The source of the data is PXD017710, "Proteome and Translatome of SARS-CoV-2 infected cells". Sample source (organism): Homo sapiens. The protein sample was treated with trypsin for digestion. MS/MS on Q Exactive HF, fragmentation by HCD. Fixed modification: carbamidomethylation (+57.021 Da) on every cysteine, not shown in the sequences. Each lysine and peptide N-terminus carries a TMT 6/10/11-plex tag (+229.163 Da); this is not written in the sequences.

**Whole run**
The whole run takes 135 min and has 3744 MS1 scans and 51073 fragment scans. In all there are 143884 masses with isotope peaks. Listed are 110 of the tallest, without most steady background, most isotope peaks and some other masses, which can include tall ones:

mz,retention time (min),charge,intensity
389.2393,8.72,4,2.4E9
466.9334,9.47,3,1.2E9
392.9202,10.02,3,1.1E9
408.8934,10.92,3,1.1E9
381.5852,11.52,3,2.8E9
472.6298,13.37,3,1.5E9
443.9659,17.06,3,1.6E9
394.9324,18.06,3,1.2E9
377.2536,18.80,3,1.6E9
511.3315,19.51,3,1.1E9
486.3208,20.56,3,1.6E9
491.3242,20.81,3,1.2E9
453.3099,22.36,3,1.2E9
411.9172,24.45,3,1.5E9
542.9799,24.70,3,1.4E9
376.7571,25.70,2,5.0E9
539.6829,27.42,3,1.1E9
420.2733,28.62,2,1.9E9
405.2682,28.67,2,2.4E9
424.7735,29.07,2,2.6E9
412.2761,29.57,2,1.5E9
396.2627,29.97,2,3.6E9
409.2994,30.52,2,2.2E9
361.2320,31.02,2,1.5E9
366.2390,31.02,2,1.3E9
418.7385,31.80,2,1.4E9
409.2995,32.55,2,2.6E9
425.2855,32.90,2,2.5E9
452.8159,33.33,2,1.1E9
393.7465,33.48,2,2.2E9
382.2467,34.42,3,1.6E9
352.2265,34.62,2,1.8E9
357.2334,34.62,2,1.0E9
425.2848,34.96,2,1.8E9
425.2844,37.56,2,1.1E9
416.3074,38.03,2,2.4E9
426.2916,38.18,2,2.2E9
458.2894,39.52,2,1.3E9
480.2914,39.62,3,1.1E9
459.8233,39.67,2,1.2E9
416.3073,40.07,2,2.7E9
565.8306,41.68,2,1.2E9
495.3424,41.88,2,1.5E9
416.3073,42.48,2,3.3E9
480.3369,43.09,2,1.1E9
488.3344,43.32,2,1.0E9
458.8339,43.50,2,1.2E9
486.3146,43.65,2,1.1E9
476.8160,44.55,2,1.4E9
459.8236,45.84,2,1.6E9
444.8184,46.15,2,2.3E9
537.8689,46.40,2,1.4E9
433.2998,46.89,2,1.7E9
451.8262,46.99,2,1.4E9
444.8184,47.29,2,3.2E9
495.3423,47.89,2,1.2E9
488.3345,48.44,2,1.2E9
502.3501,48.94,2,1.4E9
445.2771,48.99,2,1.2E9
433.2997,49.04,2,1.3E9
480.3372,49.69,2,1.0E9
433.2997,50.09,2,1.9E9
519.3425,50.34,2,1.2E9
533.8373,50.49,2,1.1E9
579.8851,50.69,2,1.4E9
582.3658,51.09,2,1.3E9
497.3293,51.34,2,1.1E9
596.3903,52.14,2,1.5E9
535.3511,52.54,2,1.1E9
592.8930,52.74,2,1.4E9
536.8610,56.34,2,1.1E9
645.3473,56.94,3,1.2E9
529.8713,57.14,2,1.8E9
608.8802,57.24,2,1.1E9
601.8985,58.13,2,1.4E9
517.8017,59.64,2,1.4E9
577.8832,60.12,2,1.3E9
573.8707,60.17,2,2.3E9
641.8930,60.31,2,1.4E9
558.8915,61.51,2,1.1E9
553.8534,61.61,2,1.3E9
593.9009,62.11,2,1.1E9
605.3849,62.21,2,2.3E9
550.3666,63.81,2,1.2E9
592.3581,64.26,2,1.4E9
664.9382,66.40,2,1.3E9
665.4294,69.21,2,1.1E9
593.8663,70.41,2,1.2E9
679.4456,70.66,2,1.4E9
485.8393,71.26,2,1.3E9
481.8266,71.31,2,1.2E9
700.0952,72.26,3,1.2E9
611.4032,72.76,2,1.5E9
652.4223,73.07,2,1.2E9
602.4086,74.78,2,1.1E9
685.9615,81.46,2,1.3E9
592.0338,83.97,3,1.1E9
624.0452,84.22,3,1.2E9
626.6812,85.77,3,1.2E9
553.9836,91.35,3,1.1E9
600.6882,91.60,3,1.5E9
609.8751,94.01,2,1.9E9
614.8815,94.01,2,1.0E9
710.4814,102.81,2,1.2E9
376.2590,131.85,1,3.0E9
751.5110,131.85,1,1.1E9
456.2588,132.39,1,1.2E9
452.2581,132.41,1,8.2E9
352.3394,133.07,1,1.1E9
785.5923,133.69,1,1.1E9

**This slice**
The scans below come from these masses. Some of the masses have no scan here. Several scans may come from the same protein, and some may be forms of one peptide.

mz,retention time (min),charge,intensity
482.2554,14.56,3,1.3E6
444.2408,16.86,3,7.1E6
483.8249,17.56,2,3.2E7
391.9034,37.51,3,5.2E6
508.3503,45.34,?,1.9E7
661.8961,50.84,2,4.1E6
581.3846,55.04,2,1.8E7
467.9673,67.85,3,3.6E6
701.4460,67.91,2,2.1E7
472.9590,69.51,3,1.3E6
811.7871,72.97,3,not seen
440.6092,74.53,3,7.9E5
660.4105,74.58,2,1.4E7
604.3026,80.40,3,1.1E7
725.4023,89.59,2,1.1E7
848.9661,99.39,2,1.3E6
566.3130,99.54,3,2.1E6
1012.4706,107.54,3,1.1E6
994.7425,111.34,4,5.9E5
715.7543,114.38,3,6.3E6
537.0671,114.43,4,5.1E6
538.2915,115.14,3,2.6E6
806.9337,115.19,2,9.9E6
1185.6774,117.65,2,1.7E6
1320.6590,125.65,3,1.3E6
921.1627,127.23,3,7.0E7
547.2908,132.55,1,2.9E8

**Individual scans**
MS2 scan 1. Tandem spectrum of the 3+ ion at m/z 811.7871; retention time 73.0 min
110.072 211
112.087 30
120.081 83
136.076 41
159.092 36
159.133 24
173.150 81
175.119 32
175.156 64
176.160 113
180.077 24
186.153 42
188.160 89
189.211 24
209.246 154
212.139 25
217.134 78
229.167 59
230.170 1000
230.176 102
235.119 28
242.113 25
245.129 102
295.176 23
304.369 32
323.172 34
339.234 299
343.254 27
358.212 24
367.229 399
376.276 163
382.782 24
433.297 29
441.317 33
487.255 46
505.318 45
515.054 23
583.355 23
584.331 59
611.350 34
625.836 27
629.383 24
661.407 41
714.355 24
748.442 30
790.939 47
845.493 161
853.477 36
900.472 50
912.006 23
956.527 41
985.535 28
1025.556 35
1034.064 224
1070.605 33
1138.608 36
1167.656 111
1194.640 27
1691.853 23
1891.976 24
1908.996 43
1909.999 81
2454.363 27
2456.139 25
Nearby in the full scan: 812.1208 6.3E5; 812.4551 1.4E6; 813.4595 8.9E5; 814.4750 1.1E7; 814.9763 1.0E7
Top candidate: HPFIEWARPPQPSGVEK
Certainty: 99%
Assigned peaks:
110.072  imm H
112.087  imm R-NH3
120.081  imm F
159.092  imm W
217.134  int(PF-CO)
230.170  intact tag
242.113  int(PSG)
245.129  int(PF)
323.172  int(PPQ)
339.234  a1+
358.212  int(PFI)
367.229  b1+
376.276  y1+
487.255  int(PFIE)
505.318  y2+
583.355  a3+
584.331  y9++
611.350  b3+
661.407  y4+
748.442  y5+
790.939  y12++
845.493  y6+
853.477  b5+
912.006  y14++
956.527  y7-NH3+
985.535  y15++
1025.556  y16-NH3++
1034.064  y16++
1070.605  y8+
1167.656  y9+

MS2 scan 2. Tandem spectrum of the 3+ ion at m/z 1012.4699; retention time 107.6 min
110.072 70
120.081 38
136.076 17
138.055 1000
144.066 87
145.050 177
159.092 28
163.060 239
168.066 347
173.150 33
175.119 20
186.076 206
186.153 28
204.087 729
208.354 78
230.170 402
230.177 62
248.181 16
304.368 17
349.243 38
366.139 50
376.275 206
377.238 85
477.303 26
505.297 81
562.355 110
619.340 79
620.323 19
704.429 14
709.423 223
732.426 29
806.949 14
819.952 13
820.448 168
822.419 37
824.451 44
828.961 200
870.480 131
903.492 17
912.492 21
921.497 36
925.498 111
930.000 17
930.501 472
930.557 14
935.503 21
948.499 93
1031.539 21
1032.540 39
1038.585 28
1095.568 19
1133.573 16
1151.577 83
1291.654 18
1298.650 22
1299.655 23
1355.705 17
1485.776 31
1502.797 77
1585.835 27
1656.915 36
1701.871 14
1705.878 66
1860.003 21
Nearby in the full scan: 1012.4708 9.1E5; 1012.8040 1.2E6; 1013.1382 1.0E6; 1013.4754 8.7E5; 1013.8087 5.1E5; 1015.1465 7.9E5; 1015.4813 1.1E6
Top candidate: FQN[+1378.4757]ITDFWK
Certainty: 90%
Assigned peaks:
120.081  imm F
138.055  HexNAc fragment oxonium
144.066  HexNAc fragment oxonium
159.092  imm W
168.066  HexNAc-2H2O oxonium
186.076  HexNAc-H2O oxonium
204.087  HexNAc oxonium
230.170  intact tag
349.243  a1+
366.139  HexHexNAc oxonium
376.275  y1+
377.238  b1+
477.303  a2+
505.297  b2+
562.355  y2+
619.340  b3+
704.429  a4+
709.423  y3+
732.426  b4+
824.451  y4+
828.961  Y0++
925.498  y5+
948.499  b6+
1038.585  y6+
1095.568  b7+
1656.915  Y0+
1860.003  Y1+

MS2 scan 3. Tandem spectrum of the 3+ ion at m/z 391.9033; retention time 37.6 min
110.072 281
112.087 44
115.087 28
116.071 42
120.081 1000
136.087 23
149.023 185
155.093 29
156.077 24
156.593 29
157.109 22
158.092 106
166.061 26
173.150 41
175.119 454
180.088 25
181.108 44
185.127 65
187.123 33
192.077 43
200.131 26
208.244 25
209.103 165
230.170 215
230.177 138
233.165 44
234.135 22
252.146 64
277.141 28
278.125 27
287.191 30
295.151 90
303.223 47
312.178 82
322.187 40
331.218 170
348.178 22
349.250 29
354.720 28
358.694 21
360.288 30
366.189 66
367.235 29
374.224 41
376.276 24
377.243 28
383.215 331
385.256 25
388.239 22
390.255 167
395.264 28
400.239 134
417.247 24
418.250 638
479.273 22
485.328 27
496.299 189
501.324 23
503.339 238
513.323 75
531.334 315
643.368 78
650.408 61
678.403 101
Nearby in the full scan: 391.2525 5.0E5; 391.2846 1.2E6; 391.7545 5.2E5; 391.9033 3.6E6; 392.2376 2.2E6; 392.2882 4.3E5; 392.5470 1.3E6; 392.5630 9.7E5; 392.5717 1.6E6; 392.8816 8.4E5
Top candidate: TSIFIAHR
Certainty: 99%
Assigned peaks:
110.072  imm H
112.087  imm R-NH3
120.081  imm F
156.593  y2++
157.109  y1-H2O+
158.092  y1-NH3+
175.119  y1+
181.108  int(AH-CO)
185.127  int(IA)
209.103  int(AH)
230.170  intact tag
295.151  y2-NH3+
303.223  a1+
312.178  y2+
322.187  y5++
331.218  b1+
366.189  y3-NH3+
383.215  y3+
390.255  a2+
400.239  b2-H2O+
418.250  b2+
479.273  y4-NH3+
496.299  y4+
503.339  a3+
513.323  b3-H2O+
531.334  b3+
643.368  y5+
650.408  a4+
678.403  b4+

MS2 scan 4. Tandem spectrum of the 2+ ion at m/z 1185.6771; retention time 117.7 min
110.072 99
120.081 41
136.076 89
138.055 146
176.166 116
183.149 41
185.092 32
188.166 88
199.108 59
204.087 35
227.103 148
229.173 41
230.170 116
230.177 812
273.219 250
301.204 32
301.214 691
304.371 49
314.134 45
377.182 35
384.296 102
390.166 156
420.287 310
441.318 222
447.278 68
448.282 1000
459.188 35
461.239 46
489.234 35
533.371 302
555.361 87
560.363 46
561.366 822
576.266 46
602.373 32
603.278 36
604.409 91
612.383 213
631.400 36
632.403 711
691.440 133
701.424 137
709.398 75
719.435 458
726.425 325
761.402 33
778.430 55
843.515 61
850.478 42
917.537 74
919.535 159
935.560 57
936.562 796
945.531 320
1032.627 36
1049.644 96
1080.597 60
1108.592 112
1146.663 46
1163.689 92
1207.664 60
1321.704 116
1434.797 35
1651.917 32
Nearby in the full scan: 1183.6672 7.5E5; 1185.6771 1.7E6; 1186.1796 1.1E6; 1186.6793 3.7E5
Top candidate: not identified

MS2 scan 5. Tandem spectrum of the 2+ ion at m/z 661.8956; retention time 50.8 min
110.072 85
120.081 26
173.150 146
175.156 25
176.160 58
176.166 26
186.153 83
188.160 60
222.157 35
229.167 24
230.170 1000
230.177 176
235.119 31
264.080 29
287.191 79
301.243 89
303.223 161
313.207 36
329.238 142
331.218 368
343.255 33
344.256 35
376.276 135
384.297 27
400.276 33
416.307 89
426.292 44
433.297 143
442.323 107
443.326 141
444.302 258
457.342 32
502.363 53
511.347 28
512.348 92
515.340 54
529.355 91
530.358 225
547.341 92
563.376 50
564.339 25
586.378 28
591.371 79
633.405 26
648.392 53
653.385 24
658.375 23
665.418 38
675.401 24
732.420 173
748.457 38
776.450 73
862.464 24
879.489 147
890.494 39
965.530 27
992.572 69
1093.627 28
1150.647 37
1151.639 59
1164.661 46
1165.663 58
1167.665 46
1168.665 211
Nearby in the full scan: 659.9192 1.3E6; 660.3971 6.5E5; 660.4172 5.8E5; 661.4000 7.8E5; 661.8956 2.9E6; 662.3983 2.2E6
Top candidate: TLFGQNGK
Certainty: 99%
Assigned peaks:
120.081  imm F
230.170  intact tag
303.223  a1+
331.218  b1+
376.276  y1+
416.307  a2+
426.292  b2-H2O+
433.297  y2+
444.302  b2+
547.341  y3+
563.376  a3+
591.371  b3+
648.392  b4+
653.385  parent-NH3++
658.375  y4-NH3+
675.401  y4+
732.420  y5+
748.457  a5+
776.450  b5+
862.464  y6-NH3+
879.489  y6+
890.494  b6+
992.572  y7+

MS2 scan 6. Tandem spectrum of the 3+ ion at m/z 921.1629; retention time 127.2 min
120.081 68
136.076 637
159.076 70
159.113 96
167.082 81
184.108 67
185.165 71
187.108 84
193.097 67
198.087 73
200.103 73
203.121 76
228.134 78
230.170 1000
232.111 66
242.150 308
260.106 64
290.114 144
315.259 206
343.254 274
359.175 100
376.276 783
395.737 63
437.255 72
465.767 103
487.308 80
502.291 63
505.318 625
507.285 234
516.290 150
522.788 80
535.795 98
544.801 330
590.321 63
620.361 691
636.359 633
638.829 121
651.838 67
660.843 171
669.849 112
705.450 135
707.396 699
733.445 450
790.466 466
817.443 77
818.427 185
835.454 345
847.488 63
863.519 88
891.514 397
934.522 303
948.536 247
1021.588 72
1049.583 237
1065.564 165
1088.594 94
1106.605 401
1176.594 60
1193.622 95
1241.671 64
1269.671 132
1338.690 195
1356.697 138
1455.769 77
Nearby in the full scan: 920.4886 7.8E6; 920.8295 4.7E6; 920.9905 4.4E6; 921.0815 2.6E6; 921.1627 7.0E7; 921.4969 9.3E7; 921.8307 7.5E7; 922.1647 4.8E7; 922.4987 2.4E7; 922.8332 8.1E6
Top candidate: IYNLGTGTGYSVLQMVQAMEK
Certainty: 99%
Assigned peaks:
136.076  imm Y
159.076  int(GT)
159.113  int(SV-CO)
187.108  int(SV)
200.103  int(QA)
228.134  int(NL)
230.170  intact tag
232.111  int(QM-CO)
242.150  int(LQ)
260.106  int(QM)
315.259  a1+
343.254  b1+
359.175  int(QMV)
376.276  y1+
487.308  y2-H2O+
505.318  y2+
620.361  b3+
636.359  y3+
705.450  a4+
707.396  y4+
733.445  b4+
790.466  b5+
817.443  y5-H2O+
818.427  y5-NH3+
835.454  y5+
863.519  a6+
891.514  b6+
934.522  y6+
948.536  b7+
1021.588  a8+
1049.583  b8+
1065.564  y7+
1088.594  b9-H2O+
1106.605  b9+
1176.594  y8-NH3+
1193.622  y8+
1241.671  a10+
1269.671  b10+
1338.690  b11-H2O+
1356.697  b11+
1455.769  b12+

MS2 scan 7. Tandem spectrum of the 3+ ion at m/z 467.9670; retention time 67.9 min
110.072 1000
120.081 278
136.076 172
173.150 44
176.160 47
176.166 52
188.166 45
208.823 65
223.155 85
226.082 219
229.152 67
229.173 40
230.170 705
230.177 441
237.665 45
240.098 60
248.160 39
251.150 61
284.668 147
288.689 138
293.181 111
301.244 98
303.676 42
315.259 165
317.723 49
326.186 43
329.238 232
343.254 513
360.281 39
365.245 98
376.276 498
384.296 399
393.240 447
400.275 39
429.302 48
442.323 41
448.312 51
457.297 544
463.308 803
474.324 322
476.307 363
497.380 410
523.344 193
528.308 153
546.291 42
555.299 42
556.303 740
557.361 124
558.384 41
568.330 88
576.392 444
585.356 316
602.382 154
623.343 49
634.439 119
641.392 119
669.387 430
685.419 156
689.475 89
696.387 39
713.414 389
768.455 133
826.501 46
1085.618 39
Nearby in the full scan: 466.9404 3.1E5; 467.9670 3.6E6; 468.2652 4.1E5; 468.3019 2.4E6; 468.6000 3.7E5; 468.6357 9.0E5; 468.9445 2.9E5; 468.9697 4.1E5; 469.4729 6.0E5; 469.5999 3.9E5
Top candidate: LNQQLLSK
Certainty: 99%
Assigned peaks:
223.155  y2-H2O++
230.170  intact tag
315.259  a1+
343.254  b1+
376.276  y1+
429.302  a2+
457.297  b2+
463.308  y2+
557.361  a3+
558.384  y3-H2O+
568.330  b3-NH3+
576.392  y3+
585.356  b3+
685.419  a4+
689.475  y4+
696.387  b4-NH3+
713.414  b4+
826.501  b5+

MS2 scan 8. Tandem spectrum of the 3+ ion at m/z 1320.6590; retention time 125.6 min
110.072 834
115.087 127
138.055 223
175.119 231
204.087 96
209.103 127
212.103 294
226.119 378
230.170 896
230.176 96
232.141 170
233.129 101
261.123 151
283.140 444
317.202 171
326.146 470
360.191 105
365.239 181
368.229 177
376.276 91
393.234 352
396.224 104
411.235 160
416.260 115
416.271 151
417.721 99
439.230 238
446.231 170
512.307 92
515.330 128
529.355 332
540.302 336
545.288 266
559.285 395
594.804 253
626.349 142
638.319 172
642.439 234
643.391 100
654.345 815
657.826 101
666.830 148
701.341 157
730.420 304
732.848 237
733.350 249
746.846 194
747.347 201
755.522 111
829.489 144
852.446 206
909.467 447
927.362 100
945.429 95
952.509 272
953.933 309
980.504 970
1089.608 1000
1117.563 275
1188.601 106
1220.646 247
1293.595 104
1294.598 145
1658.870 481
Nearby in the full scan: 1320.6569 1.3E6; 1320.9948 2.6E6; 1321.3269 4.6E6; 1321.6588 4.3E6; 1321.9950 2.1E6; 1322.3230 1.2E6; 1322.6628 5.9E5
Top candidate: YFNPTGAHASGCIGEDPQGIPNNLMPYVSQVAIGR
Certainty: 99%
Assigned peaks:
110.072  imm H
175.119  y1+
209.103  int(AH)
212.103  int(NP)
226.119  int(PQ)
230.170  intact tag
232.141  y2+
233.129  int(PY-CO)
261.123  int(PY)
283.140  int(PQG)
326.146  int(PNN)
360.191  int(PYV)
365.239  a1+
393.234  b1+
396.224  int(PQGI)
416.260  y4+
439.230  int(IPNN)
512.307  a2+
515.330  y5+
540.302  b2+
559.285  b8++
594.804  b9++
626.349  a3+
638.319  b10++
643.391  y6+
654.345  b3+
657.826  b11-H2O++
666.830  b11++
730.420  y7+
746.846  b12++
747.347  b12++ isotope
829.489  y8+
852.446  b5+
909.467  b6+
945.429  b16-NH3++
952.509  a7+
953.933  b16++
980.504  b7+
1089.608  y10+
1117.563  b8+
1188.601  b9+
1220.646  y11+
1658.870  y15+

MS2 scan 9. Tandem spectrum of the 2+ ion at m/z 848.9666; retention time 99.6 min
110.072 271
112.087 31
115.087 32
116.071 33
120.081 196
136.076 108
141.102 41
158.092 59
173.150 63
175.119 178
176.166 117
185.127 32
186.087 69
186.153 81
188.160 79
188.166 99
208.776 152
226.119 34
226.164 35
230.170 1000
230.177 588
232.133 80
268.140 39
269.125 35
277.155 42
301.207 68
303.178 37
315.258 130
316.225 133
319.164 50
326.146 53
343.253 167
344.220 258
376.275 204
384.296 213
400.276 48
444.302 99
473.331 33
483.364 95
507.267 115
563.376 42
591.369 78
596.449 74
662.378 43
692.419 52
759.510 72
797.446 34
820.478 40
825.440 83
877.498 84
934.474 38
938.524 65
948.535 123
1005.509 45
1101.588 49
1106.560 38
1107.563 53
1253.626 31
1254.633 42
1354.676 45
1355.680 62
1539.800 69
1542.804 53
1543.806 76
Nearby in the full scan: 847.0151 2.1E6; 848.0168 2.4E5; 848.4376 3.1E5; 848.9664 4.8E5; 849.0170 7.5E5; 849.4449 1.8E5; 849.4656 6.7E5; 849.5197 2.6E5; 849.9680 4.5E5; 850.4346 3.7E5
Top candidate: LTFTAGGAIEFGQR
Certainty: 99%
Assigned peaks:
112.087  imm R-NH3
120.081  imm F
158.092  y1-NH3+
175.119  y1+
186.087  int(AGG)
230.170  intact tag
303.178  y2+
315.258  a1+
343.253  b1+
444.302  b2+
507.267  y4+
563.376  a3+
591.369  b3+
692.419  b4+
820.478  b6+
877.498  b7+
934.474  y9+
948.535  b8+
1005.509  y10+
1106.560  y11+
1253.626  y12+
1254.633  y12+ isotope
1354.676  y13+
1355.680  y13+ isotope

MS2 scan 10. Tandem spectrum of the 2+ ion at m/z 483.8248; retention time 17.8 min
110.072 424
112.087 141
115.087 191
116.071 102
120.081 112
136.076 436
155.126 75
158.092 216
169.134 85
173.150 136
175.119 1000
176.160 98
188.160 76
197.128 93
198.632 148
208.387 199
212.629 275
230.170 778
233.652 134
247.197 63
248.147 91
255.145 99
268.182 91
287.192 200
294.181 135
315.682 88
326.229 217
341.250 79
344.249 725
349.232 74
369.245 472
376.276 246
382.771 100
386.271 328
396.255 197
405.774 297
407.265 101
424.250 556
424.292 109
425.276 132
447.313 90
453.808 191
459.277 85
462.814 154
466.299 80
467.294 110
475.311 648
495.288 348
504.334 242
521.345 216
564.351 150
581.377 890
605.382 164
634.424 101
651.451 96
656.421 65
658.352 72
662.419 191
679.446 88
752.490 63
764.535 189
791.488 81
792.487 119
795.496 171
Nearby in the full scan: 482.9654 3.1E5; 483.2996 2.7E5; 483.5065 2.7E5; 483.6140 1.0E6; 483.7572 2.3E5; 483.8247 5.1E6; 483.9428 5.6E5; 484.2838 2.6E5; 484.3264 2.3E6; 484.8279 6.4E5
Top candidate: no peptide assigned

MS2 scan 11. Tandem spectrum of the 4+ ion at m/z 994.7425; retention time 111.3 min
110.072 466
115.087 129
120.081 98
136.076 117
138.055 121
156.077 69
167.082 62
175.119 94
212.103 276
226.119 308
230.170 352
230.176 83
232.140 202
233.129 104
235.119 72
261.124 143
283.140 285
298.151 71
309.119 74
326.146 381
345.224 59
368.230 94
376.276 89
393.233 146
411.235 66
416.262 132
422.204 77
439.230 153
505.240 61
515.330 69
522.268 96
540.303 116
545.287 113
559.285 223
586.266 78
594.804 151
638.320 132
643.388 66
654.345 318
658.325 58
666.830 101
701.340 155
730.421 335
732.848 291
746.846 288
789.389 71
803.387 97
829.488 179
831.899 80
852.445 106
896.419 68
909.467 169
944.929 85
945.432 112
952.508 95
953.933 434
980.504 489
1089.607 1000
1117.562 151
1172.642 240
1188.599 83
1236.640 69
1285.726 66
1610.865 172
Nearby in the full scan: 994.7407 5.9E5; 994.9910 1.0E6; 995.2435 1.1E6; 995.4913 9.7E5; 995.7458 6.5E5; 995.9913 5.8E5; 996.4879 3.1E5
Compared with scan 8, the neutral mass is about 15.99 Da heavier. Shared peaks include that scan's y1+, y2+, y4+, y5+, y6+, y7+, y8+ and y10+. Moved by the same mass: scan 8's y11+ to 1236.640.
Top candidate: YFNPTGAHASGCIGEDPQGIPNNLM[+15.9949]PYVSQVAIGR
Certainty: 99%
Assigned peaks:
110.072  imm H
120.081  imm F
136.076  imm Y
175.119  y1+
212.103  int(NP)
226.119  int(PQ)
230.170  intact tag
232.140  y2+
233.129  int(PY-CO)
261.124  int(PY)
283.140  int(PQG)
326.146  int(PNN)
345.224  y3+
393.233  b1+
416.262  y4+
439.230  int(IPNN)
515.330  y5+
540.303  b2+
559.285  b8++
586.266  int(PNNLM[+15.9949])
594.804  b9++
638.320  b10++
643.388  y6+
654.345  b3+
666.830  b11++
730.421  y7+
746.846  b12++
803.387  b13++
829.488  y8+
831.899  b14++
852.445  b5+
896.419  b15++
909.467  b6+
944.929  b16-H2O++
945.432  b16-H2O++ isotope
952.508  a7+
953.933  b16++
980.504  b7+
1089.607  y10+
1117.562  b8+
1172.642  y11-CH4SO+
1188.599  b9+
1236.640  y11+
1285.726  y12-CH4SO+
1610.865  y15-CH4SO+

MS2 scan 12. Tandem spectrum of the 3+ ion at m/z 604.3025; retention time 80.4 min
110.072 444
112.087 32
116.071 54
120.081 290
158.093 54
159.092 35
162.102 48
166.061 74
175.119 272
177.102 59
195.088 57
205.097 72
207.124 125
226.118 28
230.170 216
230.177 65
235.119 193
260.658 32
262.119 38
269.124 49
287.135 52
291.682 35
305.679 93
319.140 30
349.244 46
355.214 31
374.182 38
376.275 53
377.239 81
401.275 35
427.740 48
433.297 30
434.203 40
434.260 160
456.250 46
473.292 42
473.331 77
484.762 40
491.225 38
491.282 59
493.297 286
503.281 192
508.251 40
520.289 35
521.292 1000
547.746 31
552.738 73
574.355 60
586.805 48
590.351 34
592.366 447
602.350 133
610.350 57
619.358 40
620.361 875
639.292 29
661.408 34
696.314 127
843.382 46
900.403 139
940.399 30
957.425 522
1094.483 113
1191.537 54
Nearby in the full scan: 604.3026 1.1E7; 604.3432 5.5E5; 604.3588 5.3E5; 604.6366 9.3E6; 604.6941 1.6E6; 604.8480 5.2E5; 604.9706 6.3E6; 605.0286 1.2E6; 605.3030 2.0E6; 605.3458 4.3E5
Top candidate: FGSVPHGGFGMGFER
Certainty: 99%
Assigned peaks:
110.072  imm H
112.087  imm R-NH3
120.081  imm F
158.093  y1-NH3+
175.119  y1+
177.102  int(GF-CO)
195.088  int(HG)
205.097  int(GF)
207.124  int(PH-CO)
226.118  y3++
230.170  intact tag
235.119  int(PH)
262.119  int(GGF)
287.135  y2-NH3+
319.140  int(GGFG)
349.244  a1+
377.239  b1+
427.740  b6++
434.203  y3-NH3+
434.260  b2+
456.250  b7++
484.762  b8++
491.225  y4-NH3+
493.297  a3+
503.281  b3-H2O+
508.251  y4+
521.292  b3+
547.746  y10++
586.805  b10++
592.366  a4+
602.350  b4-H2O+
620.361  b4+
639.292  y5+
696.314  y6+
843.382  y7+
900.403  y8+
940.399  y9-NH3+
957.425  y9+
1094.483  y10+
1191.537  y11+

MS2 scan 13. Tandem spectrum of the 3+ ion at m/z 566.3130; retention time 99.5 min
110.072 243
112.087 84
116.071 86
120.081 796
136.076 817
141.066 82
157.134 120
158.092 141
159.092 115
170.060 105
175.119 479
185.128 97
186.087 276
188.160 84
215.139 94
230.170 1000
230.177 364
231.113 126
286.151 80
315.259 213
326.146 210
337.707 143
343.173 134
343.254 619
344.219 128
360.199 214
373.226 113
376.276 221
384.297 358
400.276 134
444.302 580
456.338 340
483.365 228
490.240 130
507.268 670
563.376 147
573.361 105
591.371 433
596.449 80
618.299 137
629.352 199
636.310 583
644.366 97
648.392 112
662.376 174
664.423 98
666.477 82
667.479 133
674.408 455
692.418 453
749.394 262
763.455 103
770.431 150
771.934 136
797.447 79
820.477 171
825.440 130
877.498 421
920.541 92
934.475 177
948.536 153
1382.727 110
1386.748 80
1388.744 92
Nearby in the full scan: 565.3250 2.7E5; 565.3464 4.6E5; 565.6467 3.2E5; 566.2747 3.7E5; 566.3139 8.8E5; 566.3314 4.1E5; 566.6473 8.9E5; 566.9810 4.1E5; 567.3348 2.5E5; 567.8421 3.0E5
Same neutral mass as scan 9, at another charge and at about the same time. Recurring here: scan 9's b3+, b4+, b6+, b7+, b8+, y1+, y4+ and y9+.
Top candidate: LTFTAGGAIEFGQR
Certainty: 99%
Assigned peaks:
112.087  imm R-NH3
120.081  imm F
157.134  int(AI-CO)
158.092  y1-NH3+
175.119  y1+
185.128  int(AI)
186.087  int(GQ)
230.170  intact tag
286.151  y2-NH3+
315.259  a1+
343.173  y3-NH3+
343.254  b1+
360.199  y3+
444.302  b2+
490.240  y4-NH3+
507.268  y4+
563.376  a3+
573.361  b3-H2O+
591.371  b3+
618.299  y5-H2O+
636.310  y5+
664.423  a4+
674.408  b4-H2O+
692.418  b4+
749.394  y6+
763.455  b5+
820.477  b6+
877.498  b7+
920.541  a8+
934.475  y9+
948.536  b8+

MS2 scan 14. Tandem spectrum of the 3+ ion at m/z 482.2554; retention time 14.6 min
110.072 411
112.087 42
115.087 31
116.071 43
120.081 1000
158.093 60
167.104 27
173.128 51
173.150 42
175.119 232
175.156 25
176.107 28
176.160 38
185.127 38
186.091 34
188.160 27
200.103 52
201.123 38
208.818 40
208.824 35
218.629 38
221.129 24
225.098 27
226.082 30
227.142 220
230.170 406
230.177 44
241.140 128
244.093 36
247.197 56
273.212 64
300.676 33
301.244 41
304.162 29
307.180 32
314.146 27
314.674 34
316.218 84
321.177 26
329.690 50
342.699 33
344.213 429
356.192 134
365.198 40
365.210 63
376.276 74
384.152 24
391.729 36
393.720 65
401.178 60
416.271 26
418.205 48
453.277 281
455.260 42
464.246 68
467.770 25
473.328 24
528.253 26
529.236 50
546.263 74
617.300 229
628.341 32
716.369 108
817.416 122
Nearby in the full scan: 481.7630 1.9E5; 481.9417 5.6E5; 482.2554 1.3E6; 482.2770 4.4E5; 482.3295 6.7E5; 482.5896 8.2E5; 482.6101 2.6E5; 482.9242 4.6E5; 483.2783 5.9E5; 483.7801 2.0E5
Top candidate: NHFTVAQNER
Certainty: 99%
Assigned peaks:
110.072  imm H
112.087  imm R-NH3
120.081  imm F
158.093  y1-NH3+
173.128  int(TV-CO)
175.119  y1+
200.103  int(AQ)
201.123  int(TV)
226.082  int(NE-H2O)
230.170  intact tag
241.140  b2++
244.093  int(NE)
304.162  y2+
314.146  int(AQN)
314.674  b3++
316.218  a1+
344.213  b1+
356.192  b4-H2O++
365.198  b4++
401.178  y3-NH3+
418.205  y3+
453.277  a2+
464.246  b2-NH3+
528.253  y4-H2O+
529.236  y4-NH3+
546.263  y4+
617.300  y5+
628.341  b3+
716.369  y6+
817.416  y7+

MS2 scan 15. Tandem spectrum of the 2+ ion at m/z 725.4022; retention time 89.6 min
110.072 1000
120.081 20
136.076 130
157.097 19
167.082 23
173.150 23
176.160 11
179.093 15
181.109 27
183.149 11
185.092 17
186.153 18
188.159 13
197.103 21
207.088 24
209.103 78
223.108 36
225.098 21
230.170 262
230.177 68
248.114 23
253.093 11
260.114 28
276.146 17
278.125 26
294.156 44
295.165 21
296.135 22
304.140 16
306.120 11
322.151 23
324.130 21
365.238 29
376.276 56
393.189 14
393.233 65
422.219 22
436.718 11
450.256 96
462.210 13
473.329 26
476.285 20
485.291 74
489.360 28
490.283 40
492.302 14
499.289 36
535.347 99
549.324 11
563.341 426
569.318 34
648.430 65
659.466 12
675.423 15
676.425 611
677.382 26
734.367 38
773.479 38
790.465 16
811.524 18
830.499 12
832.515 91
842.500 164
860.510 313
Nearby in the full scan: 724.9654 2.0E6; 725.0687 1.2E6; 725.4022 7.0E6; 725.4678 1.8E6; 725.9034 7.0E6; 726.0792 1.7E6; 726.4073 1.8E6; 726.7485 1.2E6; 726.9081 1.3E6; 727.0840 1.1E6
Top candidate: YGLLPSHASYL
Certainty: 98%
Assigned peaks:
110.072  imm H
136.076  imm Y
157.097  int(PS-CO)
167.082  int(PS-H2O)
181.109  int(HA-CO)
185.092  int(PS)
197.103  int(SH-CO)
207.088  int(SH-H2O)
209.103  int(HA)
225.098  int(SH)
230.170  intact tag
278.125  int(SHA-H2O)
295.165  y2+
296.135  int(SHA)
304.140  int(PSH-H2O)
322.151  int(PSH)
365.238  a1+
393.189  int(PSHA)
393.233  b1+
450.256  b2+
490.283  b7-H2O++
499.289  b7++
535.347  a3+
563.341  b3+
569.318  b9-H2O++
648.430  a4+
676.425  b4+
773.479  b5+
832.515  a6+
842.500  b6-H2O+
860.510  b6+

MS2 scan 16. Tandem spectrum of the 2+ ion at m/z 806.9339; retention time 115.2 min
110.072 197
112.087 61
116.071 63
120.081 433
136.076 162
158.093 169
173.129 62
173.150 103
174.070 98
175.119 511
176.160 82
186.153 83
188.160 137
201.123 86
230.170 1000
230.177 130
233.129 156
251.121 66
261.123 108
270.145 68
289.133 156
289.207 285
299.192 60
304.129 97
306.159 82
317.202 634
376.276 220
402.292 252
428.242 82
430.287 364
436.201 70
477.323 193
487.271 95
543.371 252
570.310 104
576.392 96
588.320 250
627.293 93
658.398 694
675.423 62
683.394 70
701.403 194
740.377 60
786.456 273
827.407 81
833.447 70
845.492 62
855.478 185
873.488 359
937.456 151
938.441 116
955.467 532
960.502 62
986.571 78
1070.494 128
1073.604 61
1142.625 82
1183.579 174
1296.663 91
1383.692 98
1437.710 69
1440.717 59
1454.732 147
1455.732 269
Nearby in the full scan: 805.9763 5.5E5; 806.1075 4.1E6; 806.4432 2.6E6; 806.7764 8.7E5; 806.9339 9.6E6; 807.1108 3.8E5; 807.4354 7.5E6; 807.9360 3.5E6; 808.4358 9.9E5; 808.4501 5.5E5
Top candidate: SILDQSISSFMR
Certainty: 99%
Assigned peaks:
112.087  imm R-NH3
120.081  imm F
158.093  y1-NH3+
173.129  int(SI-CO)
175.119  y1+
201.123  int(SI)
230.170  intact tag
289.133  y2-NH3+
289.207  a1+
306.159  y2+
317.202  b1+
402.292  a2+
430.287  b2+
436.201  y3-NH3+
543.371  b3+
627.293  y5+
658.398  b4+
740.377  y6+
786.456  b5+
827.407  y7+
845.492  a6+
855.478  b6-H2O+
873.488  b6+
937.456  y8-H2O+
938.441  y8-NH3+
955.467  y8+
986.571  b7+
1070.494  y9+
1073.604  b8+
1142.625  b9-H2O+
1183.579  y10+
1296.663  y11+

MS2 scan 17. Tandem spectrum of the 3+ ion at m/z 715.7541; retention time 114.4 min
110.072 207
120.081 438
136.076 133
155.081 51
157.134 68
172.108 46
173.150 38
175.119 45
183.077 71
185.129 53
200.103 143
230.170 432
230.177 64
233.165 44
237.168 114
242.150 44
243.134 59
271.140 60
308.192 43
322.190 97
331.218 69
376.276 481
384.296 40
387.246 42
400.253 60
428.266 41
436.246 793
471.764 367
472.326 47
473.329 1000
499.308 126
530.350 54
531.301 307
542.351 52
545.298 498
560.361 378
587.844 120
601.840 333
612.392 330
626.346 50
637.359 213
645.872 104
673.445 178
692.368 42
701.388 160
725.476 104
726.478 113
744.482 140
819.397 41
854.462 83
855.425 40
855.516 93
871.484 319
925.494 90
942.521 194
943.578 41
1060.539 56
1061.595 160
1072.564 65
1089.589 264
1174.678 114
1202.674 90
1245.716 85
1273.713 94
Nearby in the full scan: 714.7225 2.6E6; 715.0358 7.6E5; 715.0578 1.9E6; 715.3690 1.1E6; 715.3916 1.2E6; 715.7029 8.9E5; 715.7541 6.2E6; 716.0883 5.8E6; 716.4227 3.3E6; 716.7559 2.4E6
Top candidate: RQELDAFLAQALSPK
Certainty: 99%
Assigned peaks:
120.081  imm F
157.134  int(LA-CO)
172.108  int(AQ-CO)
185.129  int(LA)
200.103  int(AQ)
230.170  intact tag
237.168  y2++
243.134  int(EL)
271.140  int(AQA)
322.190  b3++
376.276  y1+
428.266  y6-NH3++
436.246  b5++
471.764  b6++
473.329  y2+
542.351  y3-H2O+
545.298  b7++
560.361  y3+
601.840  b8++
626.346  b3-NH3+
637.359  b9++
673.445  y4+
701.388  b10++
726.478  y5-H2O+
744.482  y5+
854.462  b5-NH3+
855.516  y6-NH3+
871.484  b5+
925.494  b6-NH3+
942.521  b6+
943.578  y7+
1061.595  a7+
1072.564  b7-NH3+
1089.589  b7+
1174.678  a8+
1202.674  b8+
1245.716  a9+
1273.713  b9+

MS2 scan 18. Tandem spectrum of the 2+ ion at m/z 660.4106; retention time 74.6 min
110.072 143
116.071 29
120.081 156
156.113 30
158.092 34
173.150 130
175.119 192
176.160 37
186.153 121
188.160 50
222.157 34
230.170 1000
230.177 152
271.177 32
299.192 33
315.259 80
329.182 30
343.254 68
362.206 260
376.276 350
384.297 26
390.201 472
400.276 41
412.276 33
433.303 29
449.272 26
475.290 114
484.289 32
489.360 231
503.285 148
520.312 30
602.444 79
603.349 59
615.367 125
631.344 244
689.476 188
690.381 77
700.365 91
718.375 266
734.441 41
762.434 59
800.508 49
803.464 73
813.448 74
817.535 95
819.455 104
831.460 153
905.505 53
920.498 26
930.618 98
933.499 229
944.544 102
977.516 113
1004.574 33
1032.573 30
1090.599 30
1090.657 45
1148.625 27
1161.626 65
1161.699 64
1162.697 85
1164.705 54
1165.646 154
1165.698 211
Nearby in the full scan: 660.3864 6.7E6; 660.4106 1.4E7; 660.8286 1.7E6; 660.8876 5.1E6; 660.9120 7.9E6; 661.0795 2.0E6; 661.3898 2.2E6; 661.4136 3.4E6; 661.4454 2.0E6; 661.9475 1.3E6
Top candidate: CIQSILK
Certainty: 99%
Assigned peaks:
230.170  intact tag
329.182  int(IQS)
362.206  a1+
376.276  y1+
390.201  b1+
475.290  a2+
489.360  y2+
503.285  b2+
602.444  y3+
603.349  a3+
631.344  b3+
689.476  y4+
690.381  a4+
700.365  b4-H2O+
718.375  b4+
800.508  y5-NH3+
803.464  a5+
813.448  b5-H2O+
817.535  y5+
831.460  b5+
930.618  y6+
944.544  b6+

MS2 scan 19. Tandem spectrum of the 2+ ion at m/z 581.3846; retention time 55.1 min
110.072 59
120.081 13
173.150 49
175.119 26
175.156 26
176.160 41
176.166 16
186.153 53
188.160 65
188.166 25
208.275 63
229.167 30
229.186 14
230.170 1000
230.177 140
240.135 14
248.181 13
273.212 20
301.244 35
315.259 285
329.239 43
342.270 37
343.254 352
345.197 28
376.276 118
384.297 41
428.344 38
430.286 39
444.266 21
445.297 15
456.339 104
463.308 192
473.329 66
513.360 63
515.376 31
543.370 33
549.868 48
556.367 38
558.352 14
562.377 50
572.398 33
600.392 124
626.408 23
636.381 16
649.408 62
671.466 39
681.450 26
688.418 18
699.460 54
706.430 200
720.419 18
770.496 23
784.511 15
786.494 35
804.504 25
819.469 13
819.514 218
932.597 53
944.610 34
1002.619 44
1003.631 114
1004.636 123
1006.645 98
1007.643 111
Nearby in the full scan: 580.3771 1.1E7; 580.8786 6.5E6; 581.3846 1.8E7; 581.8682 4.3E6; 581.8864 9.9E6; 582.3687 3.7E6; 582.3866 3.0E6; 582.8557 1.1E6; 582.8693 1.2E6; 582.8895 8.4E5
Top candidate: IIGSVSK
Certainty: 99%
Assigned peaks:
230.170  intact tag
315.259  a1+
343.254  b1+
376.276  y1+
428.344  a2+
445.297  y2-H2O+
456.339  b2+
463.308  y2+
513.360  b3+
562.377  y3+
572.398  a4+
600.392  b4+
649.408  y4+
671.466  a5+
681.450  b5-H2O+
688.418  y5-H2O+
699.460  b5+
706.430  y5+
786.494  b6+
819.514  y6+

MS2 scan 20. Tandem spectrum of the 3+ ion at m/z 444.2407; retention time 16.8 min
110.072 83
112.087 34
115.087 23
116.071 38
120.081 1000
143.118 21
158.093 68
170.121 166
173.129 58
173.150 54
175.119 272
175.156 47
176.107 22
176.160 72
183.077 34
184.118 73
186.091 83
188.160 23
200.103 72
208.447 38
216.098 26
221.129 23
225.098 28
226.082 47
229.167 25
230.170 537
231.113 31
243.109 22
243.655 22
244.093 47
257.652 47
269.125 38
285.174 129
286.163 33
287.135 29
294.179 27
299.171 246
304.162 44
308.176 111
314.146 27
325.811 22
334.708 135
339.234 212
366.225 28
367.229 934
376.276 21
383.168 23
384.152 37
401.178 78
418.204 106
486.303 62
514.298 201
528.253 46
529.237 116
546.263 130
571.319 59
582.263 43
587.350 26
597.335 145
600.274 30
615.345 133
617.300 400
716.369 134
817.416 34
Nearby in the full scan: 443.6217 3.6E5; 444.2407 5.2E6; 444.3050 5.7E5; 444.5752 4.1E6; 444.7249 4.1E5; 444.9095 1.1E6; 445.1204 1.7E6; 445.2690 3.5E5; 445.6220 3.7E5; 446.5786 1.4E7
Against scan 14, the neutral mass is about 114.04 Da lighter. Shared peaks include that scan's y1+, y2+, y3+, y4+, y5+, y6+ and y7+. Moved by the same mass, divided by the ion's charge: scan 14's b2++ to 184.118 (b1++ here), b3+ to 514.298 (b2+ here), b3++ to 257.652 (b2++ here), b4++ to 308.176 (b3++ here).
Top candidate: HFTVAQNER
Certainty: 99%
Assigned peaks:
110.072  imm H
112.087  imm R-NH3
120.081  imm F
158.093  y1-NH3+
175.119  y1+
184.118  b1++
200.103  int(AQ)
216.098  int(NE-CO)
226.082  int(NE-H2O)
230.170  intact tag
243.109  int(QN)
244.093  int(NE)
257.652  b2++
287.135  y2-NH3+
299.171  b3-H2O++
304.162  y2+
308.176  b3++
314.146  int(AQN)
339.234  a1+
367.229  b1+
401.178  y3-NH3+
418.204  y3+
486.303  a2+
514.298  b2+
528.253  y4-H2O+
529.237  y4-NH3+
546.263  y4+
587.350  a3+
597.335  b3-H2O+
600.274  y5-NH3+
615.345  b3+
617.300  y5+
716.369  y6+
817.416  y7+

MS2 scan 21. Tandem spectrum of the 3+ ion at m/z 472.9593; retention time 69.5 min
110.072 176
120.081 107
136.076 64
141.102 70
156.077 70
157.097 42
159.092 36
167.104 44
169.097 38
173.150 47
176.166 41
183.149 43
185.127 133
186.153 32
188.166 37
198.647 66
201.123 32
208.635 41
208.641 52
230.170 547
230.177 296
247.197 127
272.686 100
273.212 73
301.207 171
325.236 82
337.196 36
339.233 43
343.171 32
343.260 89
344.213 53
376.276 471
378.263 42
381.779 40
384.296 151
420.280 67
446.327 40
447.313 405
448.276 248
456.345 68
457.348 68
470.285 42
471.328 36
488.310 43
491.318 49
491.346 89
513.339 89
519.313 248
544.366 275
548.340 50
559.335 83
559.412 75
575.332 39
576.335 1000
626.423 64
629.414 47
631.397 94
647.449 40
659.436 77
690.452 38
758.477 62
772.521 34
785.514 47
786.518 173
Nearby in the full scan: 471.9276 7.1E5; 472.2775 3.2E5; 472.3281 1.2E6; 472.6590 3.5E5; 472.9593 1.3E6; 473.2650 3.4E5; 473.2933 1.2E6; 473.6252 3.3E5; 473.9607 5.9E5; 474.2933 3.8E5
Top candidate: AFAGPLSPAK
Certainty: 99%
Assigned peaks:
120.081  imm F
141.102  int(PA-CO)
169.097  int(PA)
201.123  int(LS)
230.170  intact tag
272.686  y3++
273.212  a1+
301.207  b1+
376.276  y1+
420.280  a2+
447.313  y2+
448.276  b2+
491.318  a3+
519.313  b3+
544.366  y3+
548.340  a4+
576.335  b4+
631.397  y4+

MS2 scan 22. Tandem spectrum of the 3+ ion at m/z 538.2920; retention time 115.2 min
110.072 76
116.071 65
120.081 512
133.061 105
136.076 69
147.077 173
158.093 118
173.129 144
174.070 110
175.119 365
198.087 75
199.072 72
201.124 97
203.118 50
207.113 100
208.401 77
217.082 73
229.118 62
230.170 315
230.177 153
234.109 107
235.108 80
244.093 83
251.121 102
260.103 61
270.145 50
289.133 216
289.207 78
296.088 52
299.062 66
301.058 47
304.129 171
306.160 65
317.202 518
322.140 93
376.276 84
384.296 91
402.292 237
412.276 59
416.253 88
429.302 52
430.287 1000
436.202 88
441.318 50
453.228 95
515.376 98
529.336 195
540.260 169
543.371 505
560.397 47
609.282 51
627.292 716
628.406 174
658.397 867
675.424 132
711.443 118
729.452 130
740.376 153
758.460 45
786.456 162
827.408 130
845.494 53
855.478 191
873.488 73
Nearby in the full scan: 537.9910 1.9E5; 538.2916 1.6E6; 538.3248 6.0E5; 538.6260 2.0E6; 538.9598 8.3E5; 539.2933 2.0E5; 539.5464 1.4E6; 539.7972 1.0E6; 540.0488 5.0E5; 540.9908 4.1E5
The same neutral mass as scan 16, in a different charge state and at about the same time. Shared peaks include that scan's b4+, b5+, b6+, y1+, y2+, y5+, y6+ and y7+.
Top candidate: SILDQSISSFMR
Certainty: 99%
Assigned peaks:
120.081  imm F
158.093  y1-NH3+
173.129  int(SI-CO)
175.119  y1+
201.124  int(SI)
207.113  int(SF-CO)
229.118  int(LD)
230.170  intact tag
235.108  int(SF)
244.093  int(DQ)
289.133  y2-NH3+
289.207  a1+
304.129  int(SSF-H2O)
306.160  y2+
317.202  b1+
322.140  int(SSF)
402.292  a2+
412.276  b2-H2O+
430.287  b2+
436.202  y3-NH3+
453.228  y3+
515.376  a3+
540.260  y4+
543.371  b3+
609.282  y5-H2O+
627.292  y5+
658.397  b4+
740.376  y6+
758.460  a5+
786.456  b5+
827.408  y7+
845.494  a6+
855.478  b6-H2O+
873.488  b6+

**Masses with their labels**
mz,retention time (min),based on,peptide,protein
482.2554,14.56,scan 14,NHFTVAQNER,SULT1C2
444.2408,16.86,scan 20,HFTVAQNER,SULT1C2 (or a close relative)
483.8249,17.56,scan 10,unassigned,-
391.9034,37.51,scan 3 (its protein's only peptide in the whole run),TSIFIAHR,ABCB7 (rests on one peptide)
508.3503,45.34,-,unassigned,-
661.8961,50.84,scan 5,TLFGQNGK,NUP88
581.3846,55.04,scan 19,IIGSVSK,APLP2
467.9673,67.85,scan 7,LNQQLLSK,GOLGB1
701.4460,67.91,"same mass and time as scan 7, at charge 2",LNQQLLSK,GOLGB1
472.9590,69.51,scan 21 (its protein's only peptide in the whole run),AFAGPLSPAK,ANKLE2 (rests on one peptide)
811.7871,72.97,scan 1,HPFIEWARPPQPSGVEK,SULT1C2
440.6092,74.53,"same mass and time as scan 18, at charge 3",CIQSILK,NUP88
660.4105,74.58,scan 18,CIQSILK,NUP88
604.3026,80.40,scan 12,FGSVPHGGFGMGFER,NARS2
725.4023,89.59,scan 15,YGLLPSHASYL,YRDC
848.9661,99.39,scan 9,LTFTAGGAIEFGQR,WBP2
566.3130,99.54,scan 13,LTFTAGGAIEFGQR,WBP2
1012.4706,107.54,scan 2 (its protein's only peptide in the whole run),FQN[+1378.4757]ITDFWK,IKBIP (rests on one peptide)
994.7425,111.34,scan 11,YFNPTGAHASGCIGEDPQGIPNNLM[+15.9949]PYVSQVAIGR,GALE
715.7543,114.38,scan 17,RQELDAFLAQALSPK,FAM120A
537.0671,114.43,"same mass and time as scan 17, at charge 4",RQELDAFLAQALSPK,FAM120A
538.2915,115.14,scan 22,SILDQSISSFMR,SULT1C2
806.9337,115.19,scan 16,SILDQSISSFMR,SULT1C2
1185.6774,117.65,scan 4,unassigned,-
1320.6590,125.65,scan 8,YFNPTGAHASGCIGEDPQGIPNNLMPYVSQVAIGR,GALE
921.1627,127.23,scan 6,IYNLGTGTGYSVLQMVQAMEK,GALE
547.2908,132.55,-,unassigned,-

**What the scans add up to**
- Scans 1, 14, 16, 20 and 22: 4 peptides of Sulfotransferase 1C2 (SULT1C2, O00338). These scans cover residues 80-96, 247-258 and 267-276 of its 296 residues. 1 of the peptides could also come from a close relative.
- Scans 5 and 18: 2 peptides of Nuclear pore complex protein Nup88 (NUP88, Q99567). These scans cover residues 252-259 and 713-719 of its 741 residues.
- Scans 6, 8 and 11: 2 peptides of UDP-glucose 4-epimerase (GALE, Q14376). These scans cover residues 185-219 and 266-286 of its 348 residues.